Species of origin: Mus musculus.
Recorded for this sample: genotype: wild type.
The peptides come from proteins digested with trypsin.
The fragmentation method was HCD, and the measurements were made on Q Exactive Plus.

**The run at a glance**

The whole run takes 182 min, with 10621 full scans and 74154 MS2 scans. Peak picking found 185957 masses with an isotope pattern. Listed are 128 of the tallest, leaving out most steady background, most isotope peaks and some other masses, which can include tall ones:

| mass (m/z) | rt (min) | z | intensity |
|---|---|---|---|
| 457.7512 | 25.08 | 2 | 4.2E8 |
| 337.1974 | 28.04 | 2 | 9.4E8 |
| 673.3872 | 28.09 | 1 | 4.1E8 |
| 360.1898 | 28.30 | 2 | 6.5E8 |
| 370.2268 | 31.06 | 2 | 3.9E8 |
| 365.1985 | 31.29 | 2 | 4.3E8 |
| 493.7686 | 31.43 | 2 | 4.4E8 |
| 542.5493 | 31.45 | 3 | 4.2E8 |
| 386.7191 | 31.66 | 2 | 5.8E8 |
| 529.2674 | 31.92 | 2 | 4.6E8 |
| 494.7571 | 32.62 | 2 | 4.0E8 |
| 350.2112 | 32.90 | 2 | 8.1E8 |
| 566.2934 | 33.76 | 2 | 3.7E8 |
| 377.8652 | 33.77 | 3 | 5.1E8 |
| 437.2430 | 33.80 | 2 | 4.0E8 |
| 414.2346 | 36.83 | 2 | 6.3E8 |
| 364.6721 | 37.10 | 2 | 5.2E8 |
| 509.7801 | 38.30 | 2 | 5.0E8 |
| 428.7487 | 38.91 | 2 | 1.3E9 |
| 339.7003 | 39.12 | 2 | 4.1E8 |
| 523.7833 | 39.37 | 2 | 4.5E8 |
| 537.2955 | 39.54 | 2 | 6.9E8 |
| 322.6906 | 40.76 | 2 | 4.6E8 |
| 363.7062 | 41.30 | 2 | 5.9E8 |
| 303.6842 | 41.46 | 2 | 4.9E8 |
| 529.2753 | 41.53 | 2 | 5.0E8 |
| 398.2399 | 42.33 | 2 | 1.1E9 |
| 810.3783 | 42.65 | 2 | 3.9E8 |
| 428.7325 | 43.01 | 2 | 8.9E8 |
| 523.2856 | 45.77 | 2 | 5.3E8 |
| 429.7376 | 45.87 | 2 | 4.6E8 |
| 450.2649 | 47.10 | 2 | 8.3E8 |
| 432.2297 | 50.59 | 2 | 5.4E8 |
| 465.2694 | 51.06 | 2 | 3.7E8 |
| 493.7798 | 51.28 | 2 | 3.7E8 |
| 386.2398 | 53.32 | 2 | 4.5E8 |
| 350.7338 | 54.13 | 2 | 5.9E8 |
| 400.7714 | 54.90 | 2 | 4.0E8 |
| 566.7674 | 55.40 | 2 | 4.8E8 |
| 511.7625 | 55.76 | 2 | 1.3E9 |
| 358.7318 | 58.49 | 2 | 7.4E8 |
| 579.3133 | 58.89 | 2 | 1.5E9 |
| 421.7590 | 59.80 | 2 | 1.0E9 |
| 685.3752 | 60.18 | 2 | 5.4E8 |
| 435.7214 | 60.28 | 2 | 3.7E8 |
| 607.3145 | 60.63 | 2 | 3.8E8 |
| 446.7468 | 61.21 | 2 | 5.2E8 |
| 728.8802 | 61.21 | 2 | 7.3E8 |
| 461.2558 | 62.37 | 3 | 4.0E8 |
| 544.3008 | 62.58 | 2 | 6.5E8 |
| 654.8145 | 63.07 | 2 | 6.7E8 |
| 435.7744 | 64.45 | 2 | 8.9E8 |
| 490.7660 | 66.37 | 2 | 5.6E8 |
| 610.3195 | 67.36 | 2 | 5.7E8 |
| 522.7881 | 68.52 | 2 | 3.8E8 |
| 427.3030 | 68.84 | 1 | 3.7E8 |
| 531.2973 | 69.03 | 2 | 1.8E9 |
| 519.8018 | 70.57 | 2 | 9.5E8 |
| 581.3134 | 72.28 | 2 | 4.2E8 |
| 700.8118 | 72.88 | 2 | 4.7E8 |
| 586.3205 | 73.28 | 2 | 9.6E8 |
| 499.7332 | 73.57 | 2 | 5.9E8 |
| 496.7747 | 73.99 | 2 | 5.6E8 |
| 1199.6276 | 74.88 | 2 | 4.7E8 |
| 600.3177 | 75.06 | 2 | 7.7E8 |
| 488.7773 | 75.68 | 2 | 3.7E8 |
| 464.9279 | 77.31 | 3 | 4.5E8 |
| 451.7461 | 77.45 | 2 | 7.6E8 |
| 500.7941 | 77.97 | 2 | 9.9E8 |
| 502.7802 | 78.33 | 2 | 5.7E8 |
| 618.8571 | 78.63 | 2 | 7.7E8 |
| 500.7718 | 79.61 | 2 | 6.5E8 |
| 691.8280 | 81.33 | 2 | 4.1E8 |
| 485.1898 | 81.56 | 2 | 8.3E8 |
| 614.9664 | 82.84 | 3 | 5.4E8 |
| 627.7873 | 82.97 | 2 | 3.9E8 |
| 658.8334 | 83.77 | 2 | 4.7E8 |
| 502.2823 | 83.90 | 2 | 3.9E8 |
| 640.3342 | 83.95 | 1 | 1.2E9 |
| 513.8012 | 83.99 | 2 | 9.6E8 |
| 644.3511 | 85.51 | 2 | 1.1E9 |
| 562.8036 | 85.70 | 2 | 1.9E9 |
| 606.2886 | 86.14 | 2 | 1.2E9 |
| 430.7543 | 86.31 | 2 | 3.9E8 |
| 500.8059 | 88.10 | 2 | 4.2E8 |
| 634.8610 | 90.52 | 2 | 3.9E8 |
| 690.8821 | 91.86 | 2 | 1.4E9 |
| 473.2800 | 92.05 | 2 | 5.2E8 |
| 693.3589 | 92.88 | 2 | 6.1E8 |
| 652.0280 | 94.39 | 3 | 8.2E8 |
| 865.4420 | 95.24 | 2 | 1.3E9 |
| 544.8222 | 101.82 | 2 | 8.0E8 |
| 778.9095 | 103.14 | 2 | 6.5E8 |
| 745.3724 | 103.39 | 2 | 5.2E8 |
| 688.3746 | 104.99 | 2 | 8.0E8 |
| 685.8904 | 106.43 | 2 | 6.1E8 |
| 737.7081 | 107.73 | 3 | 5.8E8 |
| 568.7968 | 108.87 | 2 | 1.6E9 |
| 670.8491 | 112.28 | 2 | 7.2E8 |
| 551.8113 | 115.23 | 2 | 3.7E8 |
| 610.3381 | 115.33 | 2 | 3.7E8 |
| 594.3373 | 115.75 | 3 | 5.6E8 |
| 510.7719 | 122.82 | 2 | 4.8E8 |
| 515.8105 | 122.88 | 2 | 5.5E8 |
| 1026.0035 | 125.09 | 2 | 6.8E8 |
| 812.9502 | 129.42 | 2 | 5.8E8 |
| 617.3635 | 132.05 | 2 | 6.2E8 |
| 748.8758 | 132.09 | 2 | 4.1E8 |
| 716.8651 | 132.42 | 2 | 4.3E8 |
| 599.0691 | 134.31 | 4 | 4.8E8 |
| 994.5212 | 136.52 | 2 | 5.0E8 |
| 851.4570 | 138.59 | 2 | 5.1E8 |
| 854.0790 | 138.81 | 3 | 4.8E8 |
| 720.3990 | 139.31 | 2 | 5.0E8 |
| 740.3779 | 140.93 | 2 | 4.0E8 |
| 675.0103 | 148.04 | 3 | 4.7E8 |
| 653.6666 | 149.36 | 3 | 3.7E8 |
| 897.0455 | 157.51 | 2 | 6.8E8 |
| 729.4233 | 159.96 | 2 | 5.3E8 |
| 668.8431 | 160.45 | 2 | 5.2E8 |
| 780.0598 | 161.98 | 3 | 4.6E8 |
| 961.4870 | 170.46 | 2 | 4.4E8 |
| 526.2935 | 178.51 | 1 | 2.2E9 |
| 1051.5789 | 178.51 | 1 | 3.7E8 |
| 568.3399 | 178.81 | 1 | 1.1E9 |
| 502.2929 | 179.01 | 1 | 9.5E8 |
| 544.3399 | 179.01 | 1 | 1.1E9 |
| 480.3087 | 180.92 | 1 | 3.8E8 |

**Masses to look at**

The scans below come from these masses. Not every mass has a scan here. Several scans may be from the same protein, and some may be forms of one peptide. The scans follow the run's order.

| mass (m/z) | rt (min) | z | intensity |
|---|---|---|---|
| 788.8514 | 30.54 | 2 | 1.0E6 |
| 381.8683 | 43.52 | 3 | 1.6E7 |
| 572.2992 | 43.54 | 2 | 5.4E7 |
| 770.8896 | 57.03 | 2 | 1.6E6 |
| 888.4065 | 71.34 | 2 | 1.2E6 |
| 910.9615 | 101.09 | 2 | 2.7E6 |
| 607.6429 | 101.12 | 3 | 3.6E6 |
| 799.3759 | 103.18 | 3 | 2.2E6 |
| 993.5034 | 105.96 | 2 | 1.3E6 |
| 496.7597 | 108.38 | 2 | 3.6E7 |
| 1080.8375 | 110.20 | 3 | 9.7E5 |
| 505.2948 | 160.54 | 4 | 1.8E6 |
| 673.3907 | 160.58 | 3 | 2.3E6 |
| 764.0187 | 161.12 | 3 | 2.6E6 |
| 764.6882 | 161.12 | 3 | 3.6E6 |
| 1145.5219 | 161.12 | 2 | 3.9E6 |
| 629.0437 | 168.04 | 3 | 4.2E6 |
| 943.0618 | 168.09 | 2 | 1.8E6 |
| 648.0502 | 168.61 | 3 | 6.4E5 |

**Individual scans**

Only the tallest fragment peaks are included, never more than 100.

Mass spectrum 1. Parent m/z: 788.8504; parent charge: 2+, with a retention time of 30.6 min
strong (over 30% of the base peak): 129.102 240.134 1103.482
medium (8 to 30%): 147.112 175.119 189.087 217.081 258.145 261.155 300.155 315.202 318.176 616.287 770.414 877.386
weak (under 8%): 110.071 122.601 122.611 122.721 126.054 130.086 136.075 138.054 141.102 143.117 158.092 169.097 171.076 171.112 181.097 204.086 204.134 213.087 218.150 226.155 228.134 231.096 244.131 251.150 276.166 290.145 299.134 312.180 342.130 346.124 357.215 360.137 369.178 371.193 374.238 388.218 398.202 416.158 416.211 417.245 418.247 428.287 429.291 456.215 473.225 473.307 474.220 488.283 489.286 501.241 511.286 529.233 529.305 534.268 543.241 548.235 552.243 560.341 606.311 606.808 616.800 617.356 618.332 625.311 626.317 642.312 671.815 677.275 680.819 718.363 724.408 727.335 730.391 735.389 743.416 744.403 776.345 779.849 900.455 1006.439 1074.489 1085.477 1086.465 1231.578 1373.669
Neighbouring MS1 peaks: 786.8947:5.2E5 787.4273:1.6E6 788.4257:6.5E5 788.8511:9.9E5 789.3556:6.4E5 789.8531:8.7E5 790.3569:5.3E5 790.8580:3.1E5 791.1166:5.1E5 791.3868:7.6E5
Peaks accounted for: 1103.482 [y9] | 217.081 [b2] | 175.119 [y1] | 189.087 [a2] | 616.287 [y10++] | 877.386 [y7] | 346.124 [b3] | 552.243 [y9++] | 677.275 [y5] | 1006.439 [y8] | 776.345 [y6] | 290.145 [y2] | 680.819 [y11++] | 548.235 [y4] | 1086.465 [y9-NH3] | 779.849 [precursor-H2O++] | 474.220 [b4] | 1085.477 [y9-H2O] | 158.092 [y1-NH3] | 671.815 [y11-H2O++] | 1231.578 [y10] | 543.241 [y9-H2O++] | 456.215 [b4-H2O]
Candidate: SEEKPETVEEEDR
Reliability: very high, 99%
From: Caytaxin (Atcay, Q8BHE3)

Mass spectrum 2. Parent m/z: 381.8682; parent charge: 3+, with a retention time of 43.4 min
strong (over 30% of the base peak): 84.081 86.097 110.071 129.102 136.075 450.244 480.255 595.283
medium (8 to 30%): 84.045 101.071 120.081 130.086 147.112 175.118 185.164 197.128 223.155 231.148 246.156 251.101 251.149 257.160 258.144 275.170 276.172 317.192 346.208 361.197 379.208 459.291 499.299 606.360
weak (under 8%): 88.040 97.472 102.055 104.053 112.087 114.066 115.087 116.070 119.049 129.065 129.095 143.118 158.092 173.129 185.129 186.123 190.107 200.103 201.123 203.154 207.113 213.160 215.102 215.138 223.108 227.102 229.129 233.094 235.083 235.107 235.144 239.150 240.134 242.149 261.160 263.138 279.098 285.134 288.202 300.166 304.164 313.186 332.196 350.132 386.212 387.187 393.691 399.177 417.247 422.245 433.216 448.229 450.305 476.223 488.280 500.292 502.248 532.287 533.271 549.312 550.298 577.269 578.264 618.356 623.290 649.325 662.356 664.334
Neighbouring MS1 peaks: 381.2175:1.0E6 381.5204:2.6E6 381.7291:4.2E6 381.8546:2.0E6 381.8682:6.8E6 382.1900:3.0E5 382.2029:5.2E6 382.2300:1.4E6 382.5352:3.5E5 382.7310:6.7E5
Peaks accounted for: 110.071 [Imm-H] | 595.283 [y5] | 450.244 [b4] | 86.097 [Imm-L/I] | 136.075 [Imm-Y] | 480.255 [y4] | 361.197 [b3-H2O] | 175.118 [y1] | 317.192 [y3] | 251.149 [b2] | 379.208 [b3] | 84.045 [Imm-Q-NH3] | 246.156 [y2] | 223.155 [a2] | 251.101 [int. DY-CO] | 101.071 [Imm-Q] | 158.092 [y1-NH3] | 664.334 [b6] | 279.098 [int. DY] | 229.129 [y2-NH3] | 577.269 [y5-H2O] | 200.103 [int. QA] | 88.040 [Imm-D] | 300.166 [y3-NH3] | 190.107 [b3++] | 313.186 [int. LQA] | 350.132 [int. DYA] | 549.312 [b5] | 433.216 [b4-NH3] | 532.287 [b5-NH3] | 235.107 [int. YA] | 207.113 [int. YA-CO] | 112.087 [Imm-R-NH3] | 215.102 [int. VD] | 242.149 [int. LQ]
Candidate: HLQAVDYAAR
Reliability: very high, 99%
From: Synaptic vesicle glycoprotein 2A (Sv2a, Q9JIS5)

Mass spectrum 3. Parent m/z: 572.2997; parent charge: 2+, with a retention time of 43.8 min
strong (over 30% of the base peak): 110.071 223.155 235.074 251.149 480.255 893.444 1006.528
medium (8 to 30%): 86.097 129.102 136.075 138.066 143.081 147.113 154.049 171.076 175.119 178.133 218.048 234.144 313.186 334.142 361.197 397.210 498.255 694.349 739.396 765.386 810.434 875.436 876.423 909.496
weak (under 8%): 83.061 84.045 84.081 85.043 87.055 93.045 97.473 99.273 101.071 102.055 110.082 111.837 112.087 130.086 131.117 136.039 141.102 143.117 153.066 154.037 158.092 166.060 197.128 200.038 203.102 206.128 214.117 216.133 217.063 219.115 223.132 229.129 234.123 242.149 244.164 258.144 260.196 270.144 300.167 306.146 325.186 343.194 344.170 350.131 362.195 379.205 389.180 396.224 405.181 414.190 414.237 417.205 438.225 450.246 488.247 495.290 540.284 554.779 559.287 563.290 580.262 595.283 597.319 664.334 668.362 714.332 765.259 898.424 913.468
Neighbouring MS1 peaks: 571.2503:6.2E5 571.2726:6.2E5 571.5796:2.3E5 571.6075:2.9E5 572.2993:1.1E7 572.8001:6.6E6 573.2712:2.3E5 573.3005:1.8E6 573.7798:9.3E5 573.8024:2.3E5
Same neutral mass as scan 2, at another charge and at about the same time. Shared peaks include scan 2's b2, b3, b4, b6, y1, y4 and y5.
Peaks accounted for: 110.071 [Imm-H] | 251.149 [b2] | 223.155 [a2] | 893.444 [y8] | 480.255 [y4] | 1006.528 [y9] | 765.386 [y7] | 361.197 [b3-H2O] | 876.423 [y8-NH3] | 175.119 [y1] | 86.097 [Imm-L/I] | 875.436 [y8-H2O] | 143.081 [int. AA] | 136.075 [Imm-Y] | 694.349 [y6] | 313.186 [int. LQA] | 595.283 [y5] | 242.149 [int. LQ] | 379.205 [b3] | 664.334 [b6] | 158.092 [y1-NH3] | 450.246 [b4] | 563.290 [precursor-H2O++] | 84.045 [Imm-Q-NH3] | 229.129 [y2-NH3] | 300.167 [y3-NH3] | 438.225 [y8-H2O++] | 101.071 [Imm-Q] | 350.131 [int. DYA] | 112.087 [Imm-R-NH3] | 306.146 [int. YAA]
Candidate: HLQAVDYAAR
Reliability: very high, 99%
From: Synaptic vesicle glycoprotein 2A (Sv2a, Q9JIS5)

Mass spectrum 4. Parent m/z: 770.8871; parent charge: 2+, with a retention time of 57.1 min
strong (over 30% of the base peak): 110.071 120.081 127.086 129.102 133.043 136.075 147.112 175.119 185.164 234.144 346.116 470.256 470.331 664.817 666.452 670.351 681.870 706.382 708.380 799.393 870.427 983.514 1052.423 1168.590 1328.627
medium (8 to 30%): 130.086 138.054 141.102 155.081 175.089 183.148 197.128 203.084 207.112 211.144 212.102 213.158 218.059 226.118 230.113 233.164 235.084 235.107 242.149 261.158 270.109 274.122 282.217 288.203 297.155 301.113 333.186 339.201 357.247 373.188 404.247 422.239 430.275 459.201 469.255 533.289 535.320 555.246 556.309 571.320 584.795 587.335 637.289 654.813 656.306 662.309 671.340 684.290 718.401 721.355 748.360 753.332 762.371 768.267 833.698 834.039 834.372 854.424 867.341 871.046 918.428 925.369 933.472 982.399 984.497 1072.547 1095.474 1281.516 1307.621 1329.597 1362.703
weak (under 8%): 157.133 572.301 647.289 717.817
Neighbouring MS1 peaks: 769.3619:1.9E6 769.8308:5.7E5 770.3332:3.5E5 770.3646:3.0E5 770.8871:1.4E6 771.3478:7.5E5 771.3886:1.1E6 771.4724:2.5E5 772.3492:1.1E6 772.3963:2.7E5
Peaks accounted for: 185.164 [a2] | 870.427 [y8] | 133.043 [Imm-C(cam)] | 1168.590 [y11] | 664.817 [y12++] | 983.514 [y9] | 346.116 [int. C(cam)GQ] | 1328.627 [y12] | 129.102 [y1-H2O] | 234.144 [y2] | 670.351 [y6] | 147.112 [y1] | 799.393 [y7] | 110.071 [Imm-H] | 213.158 [b2] | 656.306 [y12-NH3++] | 404.247 [y4] | 373.188 [b3] | 130.086 [y1-NH3] | 721.355 [y13++] | 533.289 [y5] | 671.340 [b6] | 459.201 [int. LC(cam)GQ] | 584.795 [y11++] | 762.371 [precursor-NH3++] | 1307.621 [b12]
Candidate: VLC(cam)GQLAEHEGISK
Reliability: high, 90%
From: Regulator of microtubule dynamics protein 3 (Rmdn3, Q3UJU9)

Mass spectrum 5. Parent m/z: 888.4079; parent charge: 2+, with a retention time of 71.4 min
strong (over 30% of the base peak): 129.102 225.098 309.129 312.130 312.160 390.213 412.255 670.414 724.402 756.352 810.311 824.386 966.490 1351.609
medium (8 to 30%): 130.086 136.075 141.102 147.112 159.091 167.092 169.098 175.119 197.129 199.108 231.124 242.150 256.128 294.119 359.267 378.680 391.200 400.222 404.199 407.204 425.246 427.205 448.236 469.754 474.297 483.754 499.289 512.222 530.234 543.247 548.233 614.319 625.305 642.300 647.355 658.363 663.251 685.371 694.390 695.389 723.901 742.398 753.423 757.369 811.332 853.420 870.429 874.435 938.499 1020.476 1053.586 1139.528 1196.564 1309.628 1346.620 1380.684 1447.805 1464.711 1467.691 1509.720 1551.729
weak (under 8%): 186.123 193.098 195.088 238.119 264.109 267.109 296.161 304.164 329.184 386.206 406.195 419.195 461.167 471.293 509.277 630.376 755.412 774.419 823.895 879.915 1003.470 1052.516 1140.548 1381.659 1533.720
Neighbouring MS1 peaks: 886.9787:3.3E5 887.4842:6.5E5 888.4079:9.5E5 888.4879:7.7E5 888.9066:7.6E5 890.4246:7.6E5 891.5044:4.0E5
Peaks accounted for: 1351.609 [y12] | 225.098 [b2] | 824.386 [y7] | 312.130 [b3] | 294.119 [b3-H2O] | 1551.729 [y14] | 1139.528 [y10] | 175.119 [y1] | 136.075 [Imm-Y] | 407.204 [b4-H2O] | 391.200 [y3] | 1464.711 [y13] | 879.915 [precursor-NH3++] | 1052.516 [y9] | 304.164 [y2] | 1533.720 [y14-H2O]
Candidate: SHSLPN(deam)SLDYAQASER
Reliability: very high, 98%
From: Regulator of microtubule dynamics protein 3 (Rmdn3, Q3UJU9)

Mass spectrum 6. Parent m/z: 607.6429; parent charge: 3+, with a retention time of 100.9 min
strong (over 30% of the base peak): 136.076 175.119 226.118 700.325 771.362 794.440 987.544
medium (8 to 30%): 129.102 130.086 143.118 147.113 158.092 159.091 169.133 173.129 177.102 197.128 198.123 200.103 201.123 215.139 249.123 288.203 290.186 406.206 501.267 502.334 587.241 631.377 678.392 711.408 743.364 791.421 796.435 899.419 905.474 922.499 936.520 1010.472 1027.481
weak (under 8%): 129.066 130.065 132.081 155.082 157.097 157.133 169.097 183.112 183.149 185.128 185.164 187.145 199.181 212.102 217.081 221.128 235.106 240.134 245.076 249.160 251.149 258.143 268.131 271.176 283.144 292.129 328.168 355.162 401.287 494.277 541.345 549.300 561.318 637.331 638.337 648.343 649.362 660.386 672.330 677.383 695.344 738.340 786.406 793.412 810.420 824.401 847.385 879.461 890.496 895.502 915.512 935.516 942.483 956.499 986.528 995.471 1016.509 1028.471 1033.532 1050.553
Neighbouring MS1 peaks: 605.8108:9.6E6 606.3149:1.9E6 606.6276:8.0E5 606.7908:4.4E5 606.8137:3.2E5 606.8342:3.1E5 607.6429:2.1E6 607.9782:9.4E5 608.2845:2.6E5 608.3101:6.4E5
Peaks accounted for: 700.325 [b5] | 136.076 [Imm-Y] | 794.440 [y6] | 175.119 [y1] | 771.362 [b6] | 587.241 [b4] | 631.377 [y5] | 502.334 [y4] | 922.499 [y7] | 899.419 [b7] | 743.364 [a6] | 288.203 [y2] | 1027.481 [b8] | 905.474 [y7-NH3] | 158.092 [y1-NH3] | 271.176 [y2-NH3] | 1033.532 [y8-NH3] | 401.287 [y3] | 672.330 [a5] | 1050.553 [y8]
Candidate: (cam)-DREELAQQYETILR
Reliability: low, 50%
Alternative assignments: D(cam)REELAQQYETILR [very low, 5%]; DREE(cam)LAQQYETILR [very low, 5%]; DRE(cam)ELAQQYETILR [very low, 5%]
These differ only in where the modification sits.
From: Synaptic vesicle glycoprotein 2A (Sv2a, Q9JIS5), if the peptide is right

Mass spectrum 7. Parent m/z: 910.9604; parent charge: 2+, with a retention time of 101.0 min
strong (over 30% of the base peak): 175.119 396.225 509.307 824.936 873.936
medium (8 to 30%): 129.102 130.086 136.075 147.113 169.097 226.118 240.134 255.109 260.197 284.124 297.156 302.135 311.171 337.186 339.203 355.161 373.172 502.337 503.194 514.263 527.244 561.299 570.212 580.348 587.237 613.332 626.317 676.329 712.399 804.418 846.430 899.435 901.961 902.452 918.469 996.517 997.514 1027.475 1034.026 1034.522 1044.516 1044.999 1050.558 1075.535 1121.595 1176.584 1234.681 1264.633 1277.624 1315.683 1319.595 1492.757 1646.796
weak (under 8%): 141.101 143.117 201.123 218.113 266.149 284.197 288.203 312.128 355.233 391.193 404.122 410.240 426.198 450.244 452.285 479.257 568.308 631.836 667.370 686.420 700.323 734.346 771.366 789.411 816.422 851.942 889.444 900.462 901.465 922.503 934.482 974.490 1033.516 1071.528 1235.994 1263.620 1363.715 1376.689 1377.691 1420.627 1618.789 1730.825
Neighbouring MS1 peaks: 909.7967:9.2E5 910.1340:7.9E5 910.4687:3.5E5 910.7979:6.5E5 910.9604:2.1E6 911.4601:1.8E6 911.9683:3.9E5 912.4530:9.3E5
Peaks accounted for: 824.936 [y13++] | 175.119 [y1] | 902.452 [precursor-NH3++] | 561.299 [y9++] | 901.961 [precursor-H2O++] | 1121.595 [y9] | 1234.681 [y10] | 136.075 [Imm-Y] | 1492.757 [y12] | 502.337 [y4] | 1027.475 [b8] | 1319.595 [b10] | 587.237 [b4] | 1646.796 [b13] | 570.212 [b4-NH3] | 1050.558 [y8] | 899.435 [b7] | 922.503 [y7] | 288.203 [y2] | 771.366 [b6] | 816.422 [y13-NH3++] | 1363.715 [y11] | 1420.627 [b11] | 312.128 [b2-NH3] | 700.323 [b5] | 1033.516 [y8-NH3]
Candidate: (cam)-DREELAQQYETILR
Reliability: moderate, 65%
Alternative assignments: D(cam)REELAQQYETILR [very low, 25%]
These differ only in where the modification sits.
From: Synaptic vesicle glycoprotein 2A (Sv2a, Q9JIS5)

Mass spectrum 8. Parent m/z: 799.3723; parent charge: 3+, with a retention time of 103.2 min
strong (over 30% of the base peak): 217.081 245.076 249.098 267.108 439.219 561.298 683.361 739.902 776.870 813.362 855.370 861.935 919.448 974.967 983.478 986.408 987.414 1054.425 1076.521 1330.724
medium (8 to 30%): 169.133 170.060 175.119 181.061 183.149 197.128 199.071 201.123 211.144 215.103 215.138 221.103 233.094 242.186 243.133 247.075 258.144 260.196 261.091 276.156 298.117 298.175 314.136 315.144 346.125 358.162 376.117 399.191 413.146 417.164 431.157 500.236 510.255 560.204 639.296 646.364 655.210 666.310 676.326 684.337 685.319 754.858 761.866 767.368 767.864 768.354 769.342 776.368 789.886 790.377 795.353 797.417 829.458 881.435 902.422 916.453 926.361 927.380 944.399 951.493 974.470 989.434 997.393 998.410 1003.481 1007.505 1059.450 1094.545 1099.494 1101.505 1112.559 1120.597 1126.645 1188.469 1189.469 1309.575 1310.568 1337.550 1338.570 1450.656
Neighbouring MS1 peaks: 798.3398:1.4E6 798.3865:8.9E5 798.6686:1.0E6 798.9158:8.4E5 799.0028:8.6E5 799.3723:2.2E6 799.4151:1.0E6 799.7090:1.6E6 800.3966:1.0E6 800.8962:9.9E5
Peaks accounted for: 919.448 [y16++] | 739.902 [y13++] | 974.967 [y17-NH3++] | 561.298 [y5] | 683.361 [y12++] | 245.076 [b2] | 983.478 [y17++] | 861.935 [y15++] | 217.081 [a2] | 1076.521 [y18++] | 797.417 [y14++] | 175.119 [y1] | 974.470 [y17-H2O++] | 1094.545 [y10-H2O] | 1112.559 [y10] | 902.422 [y8] | 258.144 [int. TGV] | 676.326 [y6] | 431.157 [b3] | 346.125 [int. EDT] | 413.146 [b3-H2O] | 358.162 [int. EDL]
Candidate: DEWQDEDLPRPLPEDTGVER
Reliability: very high, 99%
From: Caytaxin (Atcay, Q8BHE3)

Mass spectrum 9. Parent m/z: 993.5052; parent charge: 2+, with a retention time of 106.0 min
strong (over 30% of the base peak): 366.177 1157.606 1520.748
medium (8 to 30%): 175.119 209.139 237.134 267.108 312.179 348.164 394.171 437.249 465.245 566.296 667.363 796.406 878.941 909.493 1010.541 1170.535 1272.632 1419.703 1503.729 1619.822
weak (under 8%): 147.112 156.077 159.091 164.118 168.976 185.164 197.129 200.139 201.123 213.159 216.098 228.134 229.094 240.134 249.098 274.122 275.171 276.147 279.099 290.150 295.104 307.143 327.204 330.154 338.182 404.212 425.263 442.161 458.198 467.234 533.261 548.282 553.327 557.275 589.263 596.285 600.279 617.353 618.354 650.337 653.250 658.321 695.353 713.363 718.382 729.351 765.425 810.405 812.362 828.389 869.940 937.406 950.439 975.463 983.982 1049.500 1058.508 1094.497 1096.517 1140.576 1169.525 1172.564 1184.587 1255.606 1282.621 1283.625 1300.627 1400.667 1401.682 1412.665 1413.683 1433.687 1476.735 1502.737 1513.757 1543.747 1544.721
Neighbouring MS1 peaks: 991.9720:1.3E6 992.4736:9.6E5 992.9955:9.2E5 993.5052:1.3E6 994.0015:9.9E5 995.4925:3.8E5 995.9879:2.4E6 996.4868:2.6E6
Peaks accounted for: 366.177 [b3] | 1520.748 [y12] | 1157.606 [y9] | 1419.703 [y11] | 1272.632 [y10] | 1619.822 [y13] | 465.245 [b4] | 237.134 [int. HV] | 209.139 [int. HV-CO] | 175.119 [y1] | 667.363 [y5] | 1010.541 [y8] | 796.406 [y6] | 437.249 [a4] | 267.108 [int. EH] | 878.941 [y14++] | 1503.729 [y12-NH3] | 348.164 [b3-H2O] | 909.493 [y7] | 566.296 [b5] | 312.179 [y2] | 548.282 [b5-H2O] | 828.389 [b7] | 338.182 [a3] | 695.353 [b6-H2O] | 975.463 [b8] | 1502.737 [y12-H2O] | 201.123 [a2] | 983.982 [precursor-H2O++] | 1255.606 [y10-NH3] | 1401.682 [y11-H2O] | 869.940 [y14-H2O++] | 249.098 [int. EH-H2O] | 650.337 [y5-NH3] | 810.405 [y13++] | 553.327 [y4] | 1172.564 [b10-NH3] | 425.263 [y3] | 713.363 [b6] | 1300.627 [b11-H2O] | 1140.576 [y9-NH3]
Candidate: VEHVTFN(deam)FTLENQIHR at M+1
Reliability: high, 90%
From: Synaptic vesicle glycoprotein 2A (Sv2a, Q9JIS5)

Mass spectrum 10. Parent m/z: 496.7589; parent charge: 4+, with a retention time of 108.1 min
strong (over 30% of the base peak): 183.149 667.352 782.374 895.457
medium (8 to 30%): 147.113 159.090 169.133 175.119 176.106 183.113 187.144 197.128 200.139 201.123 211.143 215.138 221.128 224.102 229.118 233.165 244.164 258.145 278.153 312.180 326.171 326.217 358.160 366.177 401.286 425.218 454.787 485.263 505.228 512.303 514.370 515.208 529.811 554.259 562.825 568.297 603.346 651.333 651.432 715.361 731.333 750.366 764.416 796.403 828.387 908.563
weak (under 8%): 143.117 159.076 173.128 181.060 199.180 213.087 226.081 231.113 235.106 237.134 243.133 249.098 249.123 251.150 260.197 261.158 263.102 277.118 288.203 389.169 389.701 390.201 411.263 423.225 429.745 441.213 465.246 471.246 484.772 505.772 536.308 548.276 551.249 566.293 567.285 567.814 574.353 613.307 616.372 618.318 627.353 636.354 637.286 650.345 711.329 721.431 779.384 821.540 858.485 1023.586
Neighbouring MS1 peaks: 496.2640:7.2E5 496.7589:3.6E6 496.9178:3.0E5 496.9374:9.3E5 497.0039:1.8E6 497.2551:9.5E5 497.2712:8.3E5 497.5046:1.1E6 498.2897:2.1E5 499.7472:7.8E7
Peaks accounted for: 175.119 [y1] | 201.123 [a2] | 796.403 [y6] | 229.118 [b2] | 366.177 [b3] | 312.180 [y2] | 779.384 [y6-NH3] | 505.772 [y8++] | 389.701 [y6-H2O++] | 566.293 [b5] | 465.246 [b4]
Candidate: VEHVTFNFTLENQIHR
Reliability: very high, 99%
From: Synaptic vesicle glycoprotein 2A (Sv2a, Q9JIS5)

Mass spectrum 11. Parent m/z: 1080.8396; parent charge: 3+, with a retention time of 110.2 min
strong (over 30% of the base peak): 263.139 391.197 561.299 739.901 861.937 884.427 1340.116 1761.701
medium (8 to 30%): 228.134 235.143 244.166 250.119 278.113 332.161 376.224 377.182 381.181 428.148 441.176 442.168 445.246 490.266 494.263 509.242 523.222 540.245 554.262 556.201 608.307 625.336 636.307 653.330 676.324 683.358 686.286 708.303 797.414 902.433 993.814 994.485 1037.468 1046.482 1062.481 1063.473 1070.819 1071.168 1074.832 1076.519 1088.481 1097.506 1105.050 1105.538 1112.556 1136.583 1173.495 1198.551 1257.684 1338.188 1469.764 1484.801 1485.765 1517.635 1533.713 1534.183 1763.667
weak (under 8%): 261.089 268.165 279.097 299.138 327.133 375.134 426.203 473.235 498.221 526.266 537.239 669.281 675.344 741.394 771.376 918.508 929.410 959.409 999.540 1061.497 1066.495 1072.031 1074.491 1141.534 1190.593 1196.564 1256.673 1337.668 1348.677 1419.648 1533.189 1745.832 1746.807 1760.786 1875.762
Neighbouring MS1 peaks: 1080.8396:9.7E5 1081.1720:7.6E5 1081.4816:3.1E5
Peaks accounted for: 739.901 [y13++] | 561.299 [y5] | 1761.701 [b14] | 1340.116 [b22++] | 861.937 [y15++] | 1517.635 [b12] | 1074.832 [precursor-NH3+++] | 1112.556 [y10] | 797.414 [y14++] | 683.358 [y12++] | 1076.519 [y18++] | 1088.481 [b9] | 1198.551 [y20++] | 676.324 [y6] | 1533.189 [b26++] | 375.134 [b3] | 1348.677 [y12-NH3] | 1074.491 [precursor-H2O+++] | 261.089 [b2]
Candidate: MENVDVRDEWQDEDLPRPLPEDTGVER at M+1
Reliability: very high, 99%
From: Caytaxin (Atcay, Q8BHE3)

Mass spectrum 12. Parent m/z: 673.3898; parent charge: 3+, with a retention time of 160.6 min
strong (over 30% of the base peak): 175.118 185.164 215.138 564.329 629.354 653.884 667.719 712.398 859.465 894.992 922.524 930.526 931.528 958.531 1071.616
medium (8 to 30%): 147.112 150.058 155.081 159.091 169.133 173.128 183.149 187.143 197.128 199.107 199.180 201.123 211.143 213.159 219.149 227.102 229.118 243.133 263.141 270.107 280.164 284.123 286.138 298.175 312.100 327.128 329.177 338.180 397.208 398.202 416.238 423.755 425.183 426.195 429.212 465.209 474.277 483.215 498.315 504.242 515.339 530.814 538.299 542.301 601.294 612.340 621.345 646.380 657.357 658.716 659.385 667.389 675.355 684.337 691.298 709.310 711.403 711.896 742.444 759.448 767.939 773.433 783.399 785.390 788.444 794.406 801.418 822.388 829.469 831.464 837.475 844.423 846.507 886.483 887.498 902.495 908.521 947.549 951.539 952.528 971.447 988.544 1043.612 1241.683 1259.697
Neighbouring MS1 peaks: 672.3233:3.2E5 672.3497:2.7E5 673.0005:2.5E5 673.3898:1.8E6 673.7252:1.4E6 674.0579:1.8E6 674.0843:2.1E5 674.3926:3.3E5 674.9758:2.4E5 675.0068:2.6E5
Peaks accounted for: 175.118 [y1] | 958.531 [b8] | 859.465 [b7] | 564.329 [y14+++] | 712.398 [b6] | 653.884 [y11++] | 894.992 [y15-NH3++] | 922.524 [b16++] | 629.354 [y5-NH3] | 667.719 [precursor-NH3+++] | 215.138 [int. LT] | 185.164 [a2] | 1071.616 [b9] | 829.469 [y7-NH3] | 767.939 [y13++] | 201.123 [int. SL] | 667.389 [precursor-H2O+++] | 498.315 [y4-NH3] | 646.380 [y5] | 831.464 [a7] | 173.128 [int. SL-CO] | 947.549 [y8] | 197.128 [int. LT-H2O] | 951.539 [y16-NH3++] | 711.403 [y12++] | 515.339 [y4] | 213.159 [b2] | 1241.683 [b11-H2O] | 474.277 [y8++] | 229.118 [int. LD] | 742.444 [y6-NH3] | 530.814 [y9++] | 837.475 [y14-NH3++] | 621.345 [b11-H2O++] | 1259.697 [b11] | 423.755 [y7++] | 187.143 [int. LT-CO]
Candidate: VLDRLDFVLTSLMALRR
Reliability: very high, 99%
From: Regulator of microtubule dynamics protein 3 (Rmdn3, Q3UJU9)

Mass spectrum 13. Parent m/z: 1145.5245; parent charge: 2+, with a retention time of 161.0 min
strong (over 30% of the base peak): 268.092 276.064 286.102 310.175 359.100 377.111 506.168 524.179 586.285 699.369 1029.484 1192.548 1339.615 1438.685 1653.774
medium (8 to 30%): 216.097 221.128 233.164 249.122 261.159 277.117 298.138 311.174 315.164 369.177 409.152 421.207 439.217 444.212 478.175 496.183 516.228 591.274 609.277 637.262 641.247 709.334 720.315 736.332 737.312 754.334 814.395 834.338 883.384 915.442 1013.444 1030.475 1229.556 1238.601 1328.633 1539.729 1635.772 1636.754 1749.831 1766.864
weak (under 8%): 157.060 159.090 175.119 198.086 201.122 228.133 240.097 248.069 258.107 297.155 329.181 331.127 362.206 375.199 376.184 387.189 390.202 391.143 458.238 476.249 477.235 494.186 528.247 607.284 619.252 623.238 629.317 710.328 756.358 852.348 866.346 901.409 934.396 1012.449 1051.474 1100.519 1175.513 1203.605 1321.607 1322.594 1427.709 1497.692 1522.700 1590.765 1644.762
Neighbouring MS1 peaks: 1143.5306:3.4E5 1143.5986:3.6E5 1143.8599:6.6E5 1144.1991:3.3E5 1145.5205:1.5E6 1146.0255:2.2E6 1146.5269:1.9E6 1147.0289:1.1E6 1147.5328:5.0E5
Peaks accounted for: 359.100 [b3-H2O] | 1339.615 [y10] | 506.168 [b4-H2O] | 377.111 [b3] | 1653.774 [y13] | 1192.548 [y9] | 586.285 [y4] | 699.369 [y5] | 1029.484 [y8] | 276.064 [b2] | 1438.685 [y11] | 310.175 [y2] | 524.179 [b4] | 915.442 [y7] | 1539.729 [y12] | 1636.754 [y13-NH3] | 814.395 [y6] | 1766.864 [y14] | 421.207 [y3-H2O] | 249.122 [int. TF] | 439.217 [y3] | 216.097 [int. NT] | 637.262 [b5] | 496.183 [a4] | 1635.772 [y13-H2O] | 834.338 [b7-H2O] | 221.128 [int. TF-CO] | 233.164 [int. FI-CO] | 1749.831 [y14-NH3] | 277.117 [int. FE] | 261.159 [int. FI] | 409.152 [int. C(cam)TF] | 315.164 [int. NTV] | 1322.594 [y10-NH3] | 1012.449 [y8-NH3] | 476.249 [int. TFIN] | 297.155 [int. NTV-H2O] | 201.122 [int. TV] | 934.396 [b8-NH3] | 228.133 [int. IN] | 619.252 [b5-H2O] | 390.202 [int. LFE] | 329.181 [int. INT] | 1321.607 [y10-H2O] | 248.069 [a2] | 477.235 [int. TDLF] | 1175.513 [y9-NH3] | 376.184 [int. DLF] | 391.143 [int. C(cam)TF-H2O] | 852.348 [b7] | 494.186 [int. YNTD] | 375.199 [int. FIN] | 198.086 [int. NT-H2O] | 1522.700 [y12-NH3] | 362.206 [int. TFI]
Candidate: N(deam)C(cam)TFINTVFYNTDLFEYK
Reliability: very high, 99%
From: Synaptic vesicle glycoprotein 2A (Sv2a, Q9JIS5)

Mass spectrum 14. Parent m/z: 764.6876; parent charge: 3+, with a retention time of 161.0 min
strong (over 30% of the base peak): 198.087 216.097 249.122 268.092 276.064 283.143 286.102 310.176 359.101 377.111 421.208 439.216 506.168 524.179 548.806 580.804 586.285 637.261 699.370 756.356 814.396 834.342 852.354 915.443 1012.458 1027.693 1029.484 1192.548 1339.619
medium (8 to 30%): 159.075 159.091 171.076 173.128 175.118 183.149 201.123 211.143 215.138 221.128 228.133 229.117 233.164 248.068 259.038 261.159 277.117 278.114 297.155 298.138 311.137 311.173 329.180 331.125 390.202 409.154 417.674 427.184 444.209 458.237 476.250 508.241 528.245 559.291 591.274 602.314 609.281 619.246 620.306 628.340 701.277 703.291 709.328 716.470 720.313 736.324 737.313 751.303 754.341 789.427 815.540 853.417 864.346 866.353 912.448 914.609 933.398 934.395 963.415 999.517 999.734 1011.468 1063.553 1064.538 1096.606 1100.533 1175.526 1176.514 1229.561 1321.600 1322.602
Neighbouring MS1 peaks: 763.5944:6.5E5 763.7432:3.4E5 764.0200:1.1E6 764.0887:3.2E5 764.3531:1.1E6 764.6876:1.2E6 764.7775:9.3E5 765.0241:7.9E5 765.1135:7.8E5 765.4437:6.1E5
Peaks accounted for: 1029.484 [y8] | 506.168 [b4-H2O] | 310.176 [y2] | 1339.619 [y10] | 586.285 [y4] | 283.143 [int. FY-CO] | 1192.548 [y9] | 699.370 [y5] | 359.101 [b3-H2O] | 915.443 [y7] | 216.097 [int. NT] | 276.064 [b2] | 814.396 [y6] | 834.342 [b7-H2O] | 637.261 [b5] | 524.179 [b4] | 1012.458 [y8-NH3] | 377.111 [b3] | 421.208 [y3-H2O] | 198.087 [int. NT-H2O] | 439.216 [y3] | 249.122 [int. TF] | 852.354 [b7] | 277.117 [int. FE] | 1175.526 [y9-NH3] | 1322.602 [y10-H2O M+1] | 201.123 [int. TV] | 233.164 [int. FI-CO] | 228.133 [int. IN] | 278.114 [int. YN] | 221.128 [int. TF-CO] | 331.125 [int. NTD] | 261.159 [int. FI] | 444.209 [int. NTDL] | 173.128 [int. TV-CO] | 229.117 [int. DL] | 1011.468 [y8-H2O] | 934.395 [b8-NH3] | 311.137 [int. FY] | 1321.600 [y10-H2O] | 751.303 [b6] | 329.180 [int. INT] | 476.250 [int. TFIN] | 259.038 [b2-NH3] | 390.202 [int. LFE] | 409.154 [int. C(cam)TF] | 619.246 [b5-H2O] | 248.068 [a2]
Candidate: N(deam)C(cam)TFINTVFYNTDLFEYK at M+2
Reliability: high, 90%
From: Synaptic vesicle glycoprotein 2A (Sv2a, Q9JIS5)

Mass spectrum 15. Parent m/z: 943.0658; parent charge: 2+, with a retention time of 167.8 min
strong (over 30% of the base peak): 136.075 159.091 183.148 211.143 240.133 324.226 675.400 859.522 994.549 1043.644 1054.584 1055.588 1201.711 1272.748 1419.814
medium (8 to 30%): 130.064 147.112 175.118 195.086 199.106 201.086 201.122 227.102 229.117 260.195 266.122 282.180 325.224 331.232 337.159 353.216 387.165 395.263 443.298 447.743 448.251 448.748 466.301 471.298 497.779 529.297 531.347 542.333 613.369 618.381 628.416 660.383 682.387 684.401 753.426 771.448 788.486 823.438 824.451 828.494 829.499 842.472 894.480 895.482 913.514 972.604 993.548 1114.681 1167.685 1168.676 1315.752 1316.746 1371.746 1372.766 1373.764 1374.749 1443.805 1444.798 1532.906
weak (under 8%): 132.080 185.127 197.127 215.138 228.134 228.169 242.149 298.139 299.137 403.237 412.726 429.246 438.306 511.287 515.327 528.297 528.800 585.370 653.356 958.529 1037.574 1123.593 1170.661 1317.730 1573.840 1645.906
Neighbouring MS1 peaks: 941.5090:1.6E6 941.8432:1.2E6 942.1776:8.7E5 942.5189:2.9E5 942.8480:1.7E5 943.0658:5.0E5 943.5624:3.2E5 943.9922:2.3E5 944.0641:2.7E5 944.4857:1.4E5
Peaks accounted for: 1419.814 [y15] | 1201.711 [y13] | 1272.748 [y14] | 324.226 [int. PIL] | 675.400 [y7] | 859.522 [y9] | 1043.644 [y11] | 240.133 [b3] | 788.486 [y8] | 972.604 [y10] | 353.216 [b4] | 466.301 [b5] | 1114.681 [y12] | 1532.906 [y16] | 613.369 [b6] | 325.224 [a4] | 542.333 [int. PILFA] | 395.263 [int. APIL] | 618.381 [y6] | 147.112 [y1] | 471.298 [int. PILF] | 331.232 [y3] | 531.347 [y5] | 913.514 [b10] | 753.426 [b8-H2O] | 684.401 [b7] | 260.195 [y2] | 842.472 [b9] | 282.180 [int. API] | 438.306 [a5] | 585.370 [a6] | 242.149 [int. ALG]
Candidate: AAPILFASAALALGSSLALK
Reliability: very high, 99%
From: Synaptic vesicle glycoprotein 2A (Sv2a, Q9JIS5)

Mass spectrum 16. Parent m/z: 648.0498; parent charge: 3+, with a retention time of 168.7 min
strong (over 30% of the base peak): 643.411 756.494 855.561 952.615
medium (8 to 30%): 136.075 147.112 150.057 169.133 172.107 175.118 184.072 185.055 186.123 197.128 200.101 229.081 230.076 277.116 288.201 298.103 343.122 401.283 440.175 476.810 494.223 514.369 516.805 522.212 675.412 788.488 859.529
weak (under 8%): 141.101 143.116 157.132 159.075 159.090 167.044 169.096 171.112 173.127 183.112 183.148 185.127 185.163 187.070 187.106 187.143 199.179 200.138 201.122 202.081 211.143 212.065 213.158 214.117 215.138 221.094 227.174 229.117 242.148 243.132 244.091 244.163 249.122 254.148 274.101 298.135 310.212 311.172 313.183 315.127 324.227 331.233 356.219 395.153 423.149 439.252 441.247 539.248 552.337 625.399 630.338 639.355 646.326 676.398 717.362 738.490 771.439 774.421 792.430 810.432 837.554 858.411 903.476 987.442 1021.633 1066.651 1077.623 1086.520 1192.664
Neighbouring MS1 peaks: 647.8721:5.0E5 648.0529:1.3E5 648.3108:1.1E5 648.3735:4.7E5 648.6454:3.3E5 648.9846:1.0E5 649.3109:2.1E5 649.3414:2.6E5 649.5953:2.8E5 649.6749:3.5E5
Peaks accounted for: 172.107 [a2] | 675.412 [y7] | 200.101 [b2] | 788.488 [y8] | 859.529 [y9] | 147.112 [y1] | 331.233 [y3]
Candidate: (cam)-AAPILFASAALALGSSLALK
Reliability: very low, 35%
From: Synaptic vesicle glycoprotein 2A (Sv2a, Q9JIS5), if the peptide is right

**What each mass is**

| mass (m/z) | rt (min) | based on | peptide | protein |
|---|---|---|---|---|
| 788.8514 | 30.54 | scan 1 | SEEKPETVEEEDR | Atcay |
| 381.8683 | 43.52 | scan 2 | HLQAVDYAAR | Sv2a |
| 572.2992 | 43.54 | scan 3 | HLQAVDYAAR | Sv2a |
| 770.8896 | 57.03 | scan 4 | VLC(cam)GQLAEHEGISK | Rmdn3 |
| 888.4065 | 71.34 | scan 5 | SHSLPN(deam)SLDYAQASER | Rmdn3 |
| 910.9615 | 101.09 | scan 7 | (cam)-DREELAQQYETILR (site uncertain) | Sv2a |
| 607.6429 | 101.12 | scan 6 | (cam)-DREELAQQYETILR (uncertain) | Sv2a, if the peptide is right |
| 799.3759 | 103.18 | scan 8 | DEWQDEDLPRPLPEDTGVER | Atcay |
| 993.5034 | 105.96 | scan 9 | VEHVTFN(deam)FTLENQIHR at M+1 | Sv2a |
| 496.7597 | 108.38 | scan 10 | VEHVTFNFTLENQIHR | Sv2a |
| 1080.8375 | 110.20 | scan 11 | MENVDVRDEWQDEDLPRPLPEDTGVER at M+1 | Atcay |
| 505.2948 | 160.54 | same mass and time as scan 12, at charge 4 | VLDRLDFVLTSLMALRR | Rmdn3 |
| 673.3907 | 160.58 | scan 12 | VLDRLDFVLTSLMALRR | Rmdn3 |
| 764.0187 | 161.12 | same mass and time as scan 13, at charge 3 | N(deam)C(cam)TFINTVFYNTDLFEYK | Sv2a |
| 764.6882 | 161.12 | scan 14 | N(deam)C(cam)TFINTVFYNTDLFEYK at M+2 | Sv2a |
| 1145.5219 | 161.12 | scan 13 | N(deam)C(cam)TFINTVFYNTDLFEYK | Sv2a |
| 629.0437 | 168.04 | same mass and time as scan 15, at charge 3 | AAPILFASAALALGSSLALK | Sv2a |
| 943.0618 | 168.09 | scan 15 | AAPILFASAALALGSSLALK | Sv2a |
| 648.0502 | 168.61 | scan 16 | (cam)-AAPILFASAALALGSSLALK (only a guess) | Sv2a, if the peptide is right |

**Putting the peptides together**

- Scans 1, 8 and 11: 3 peptides of Caytaxin (Atcay, Q8BHE3). These scans cover residues 10-36 and 347-359 of its 372 residues.
- Scans 2, 3, 7, 9, 10, 13, 14 and 15: 5 peptides of Synaptic vesicle glycoprotein 2A (Sv2a, Q9JIS5). These scans cover residues 144-157, 474-483, 492-507, 548-565 and 713-732 of its 742 residues. Scans 6 and 16 may belong here too.
- Scans 4, 5 and 12: 3 peptides of Regulator of microtubule dynamics protein 3 (Rmdn3, Q3UJU9). These scans cover residues 44-59, 90-106 and 328-341 of its 470 residues.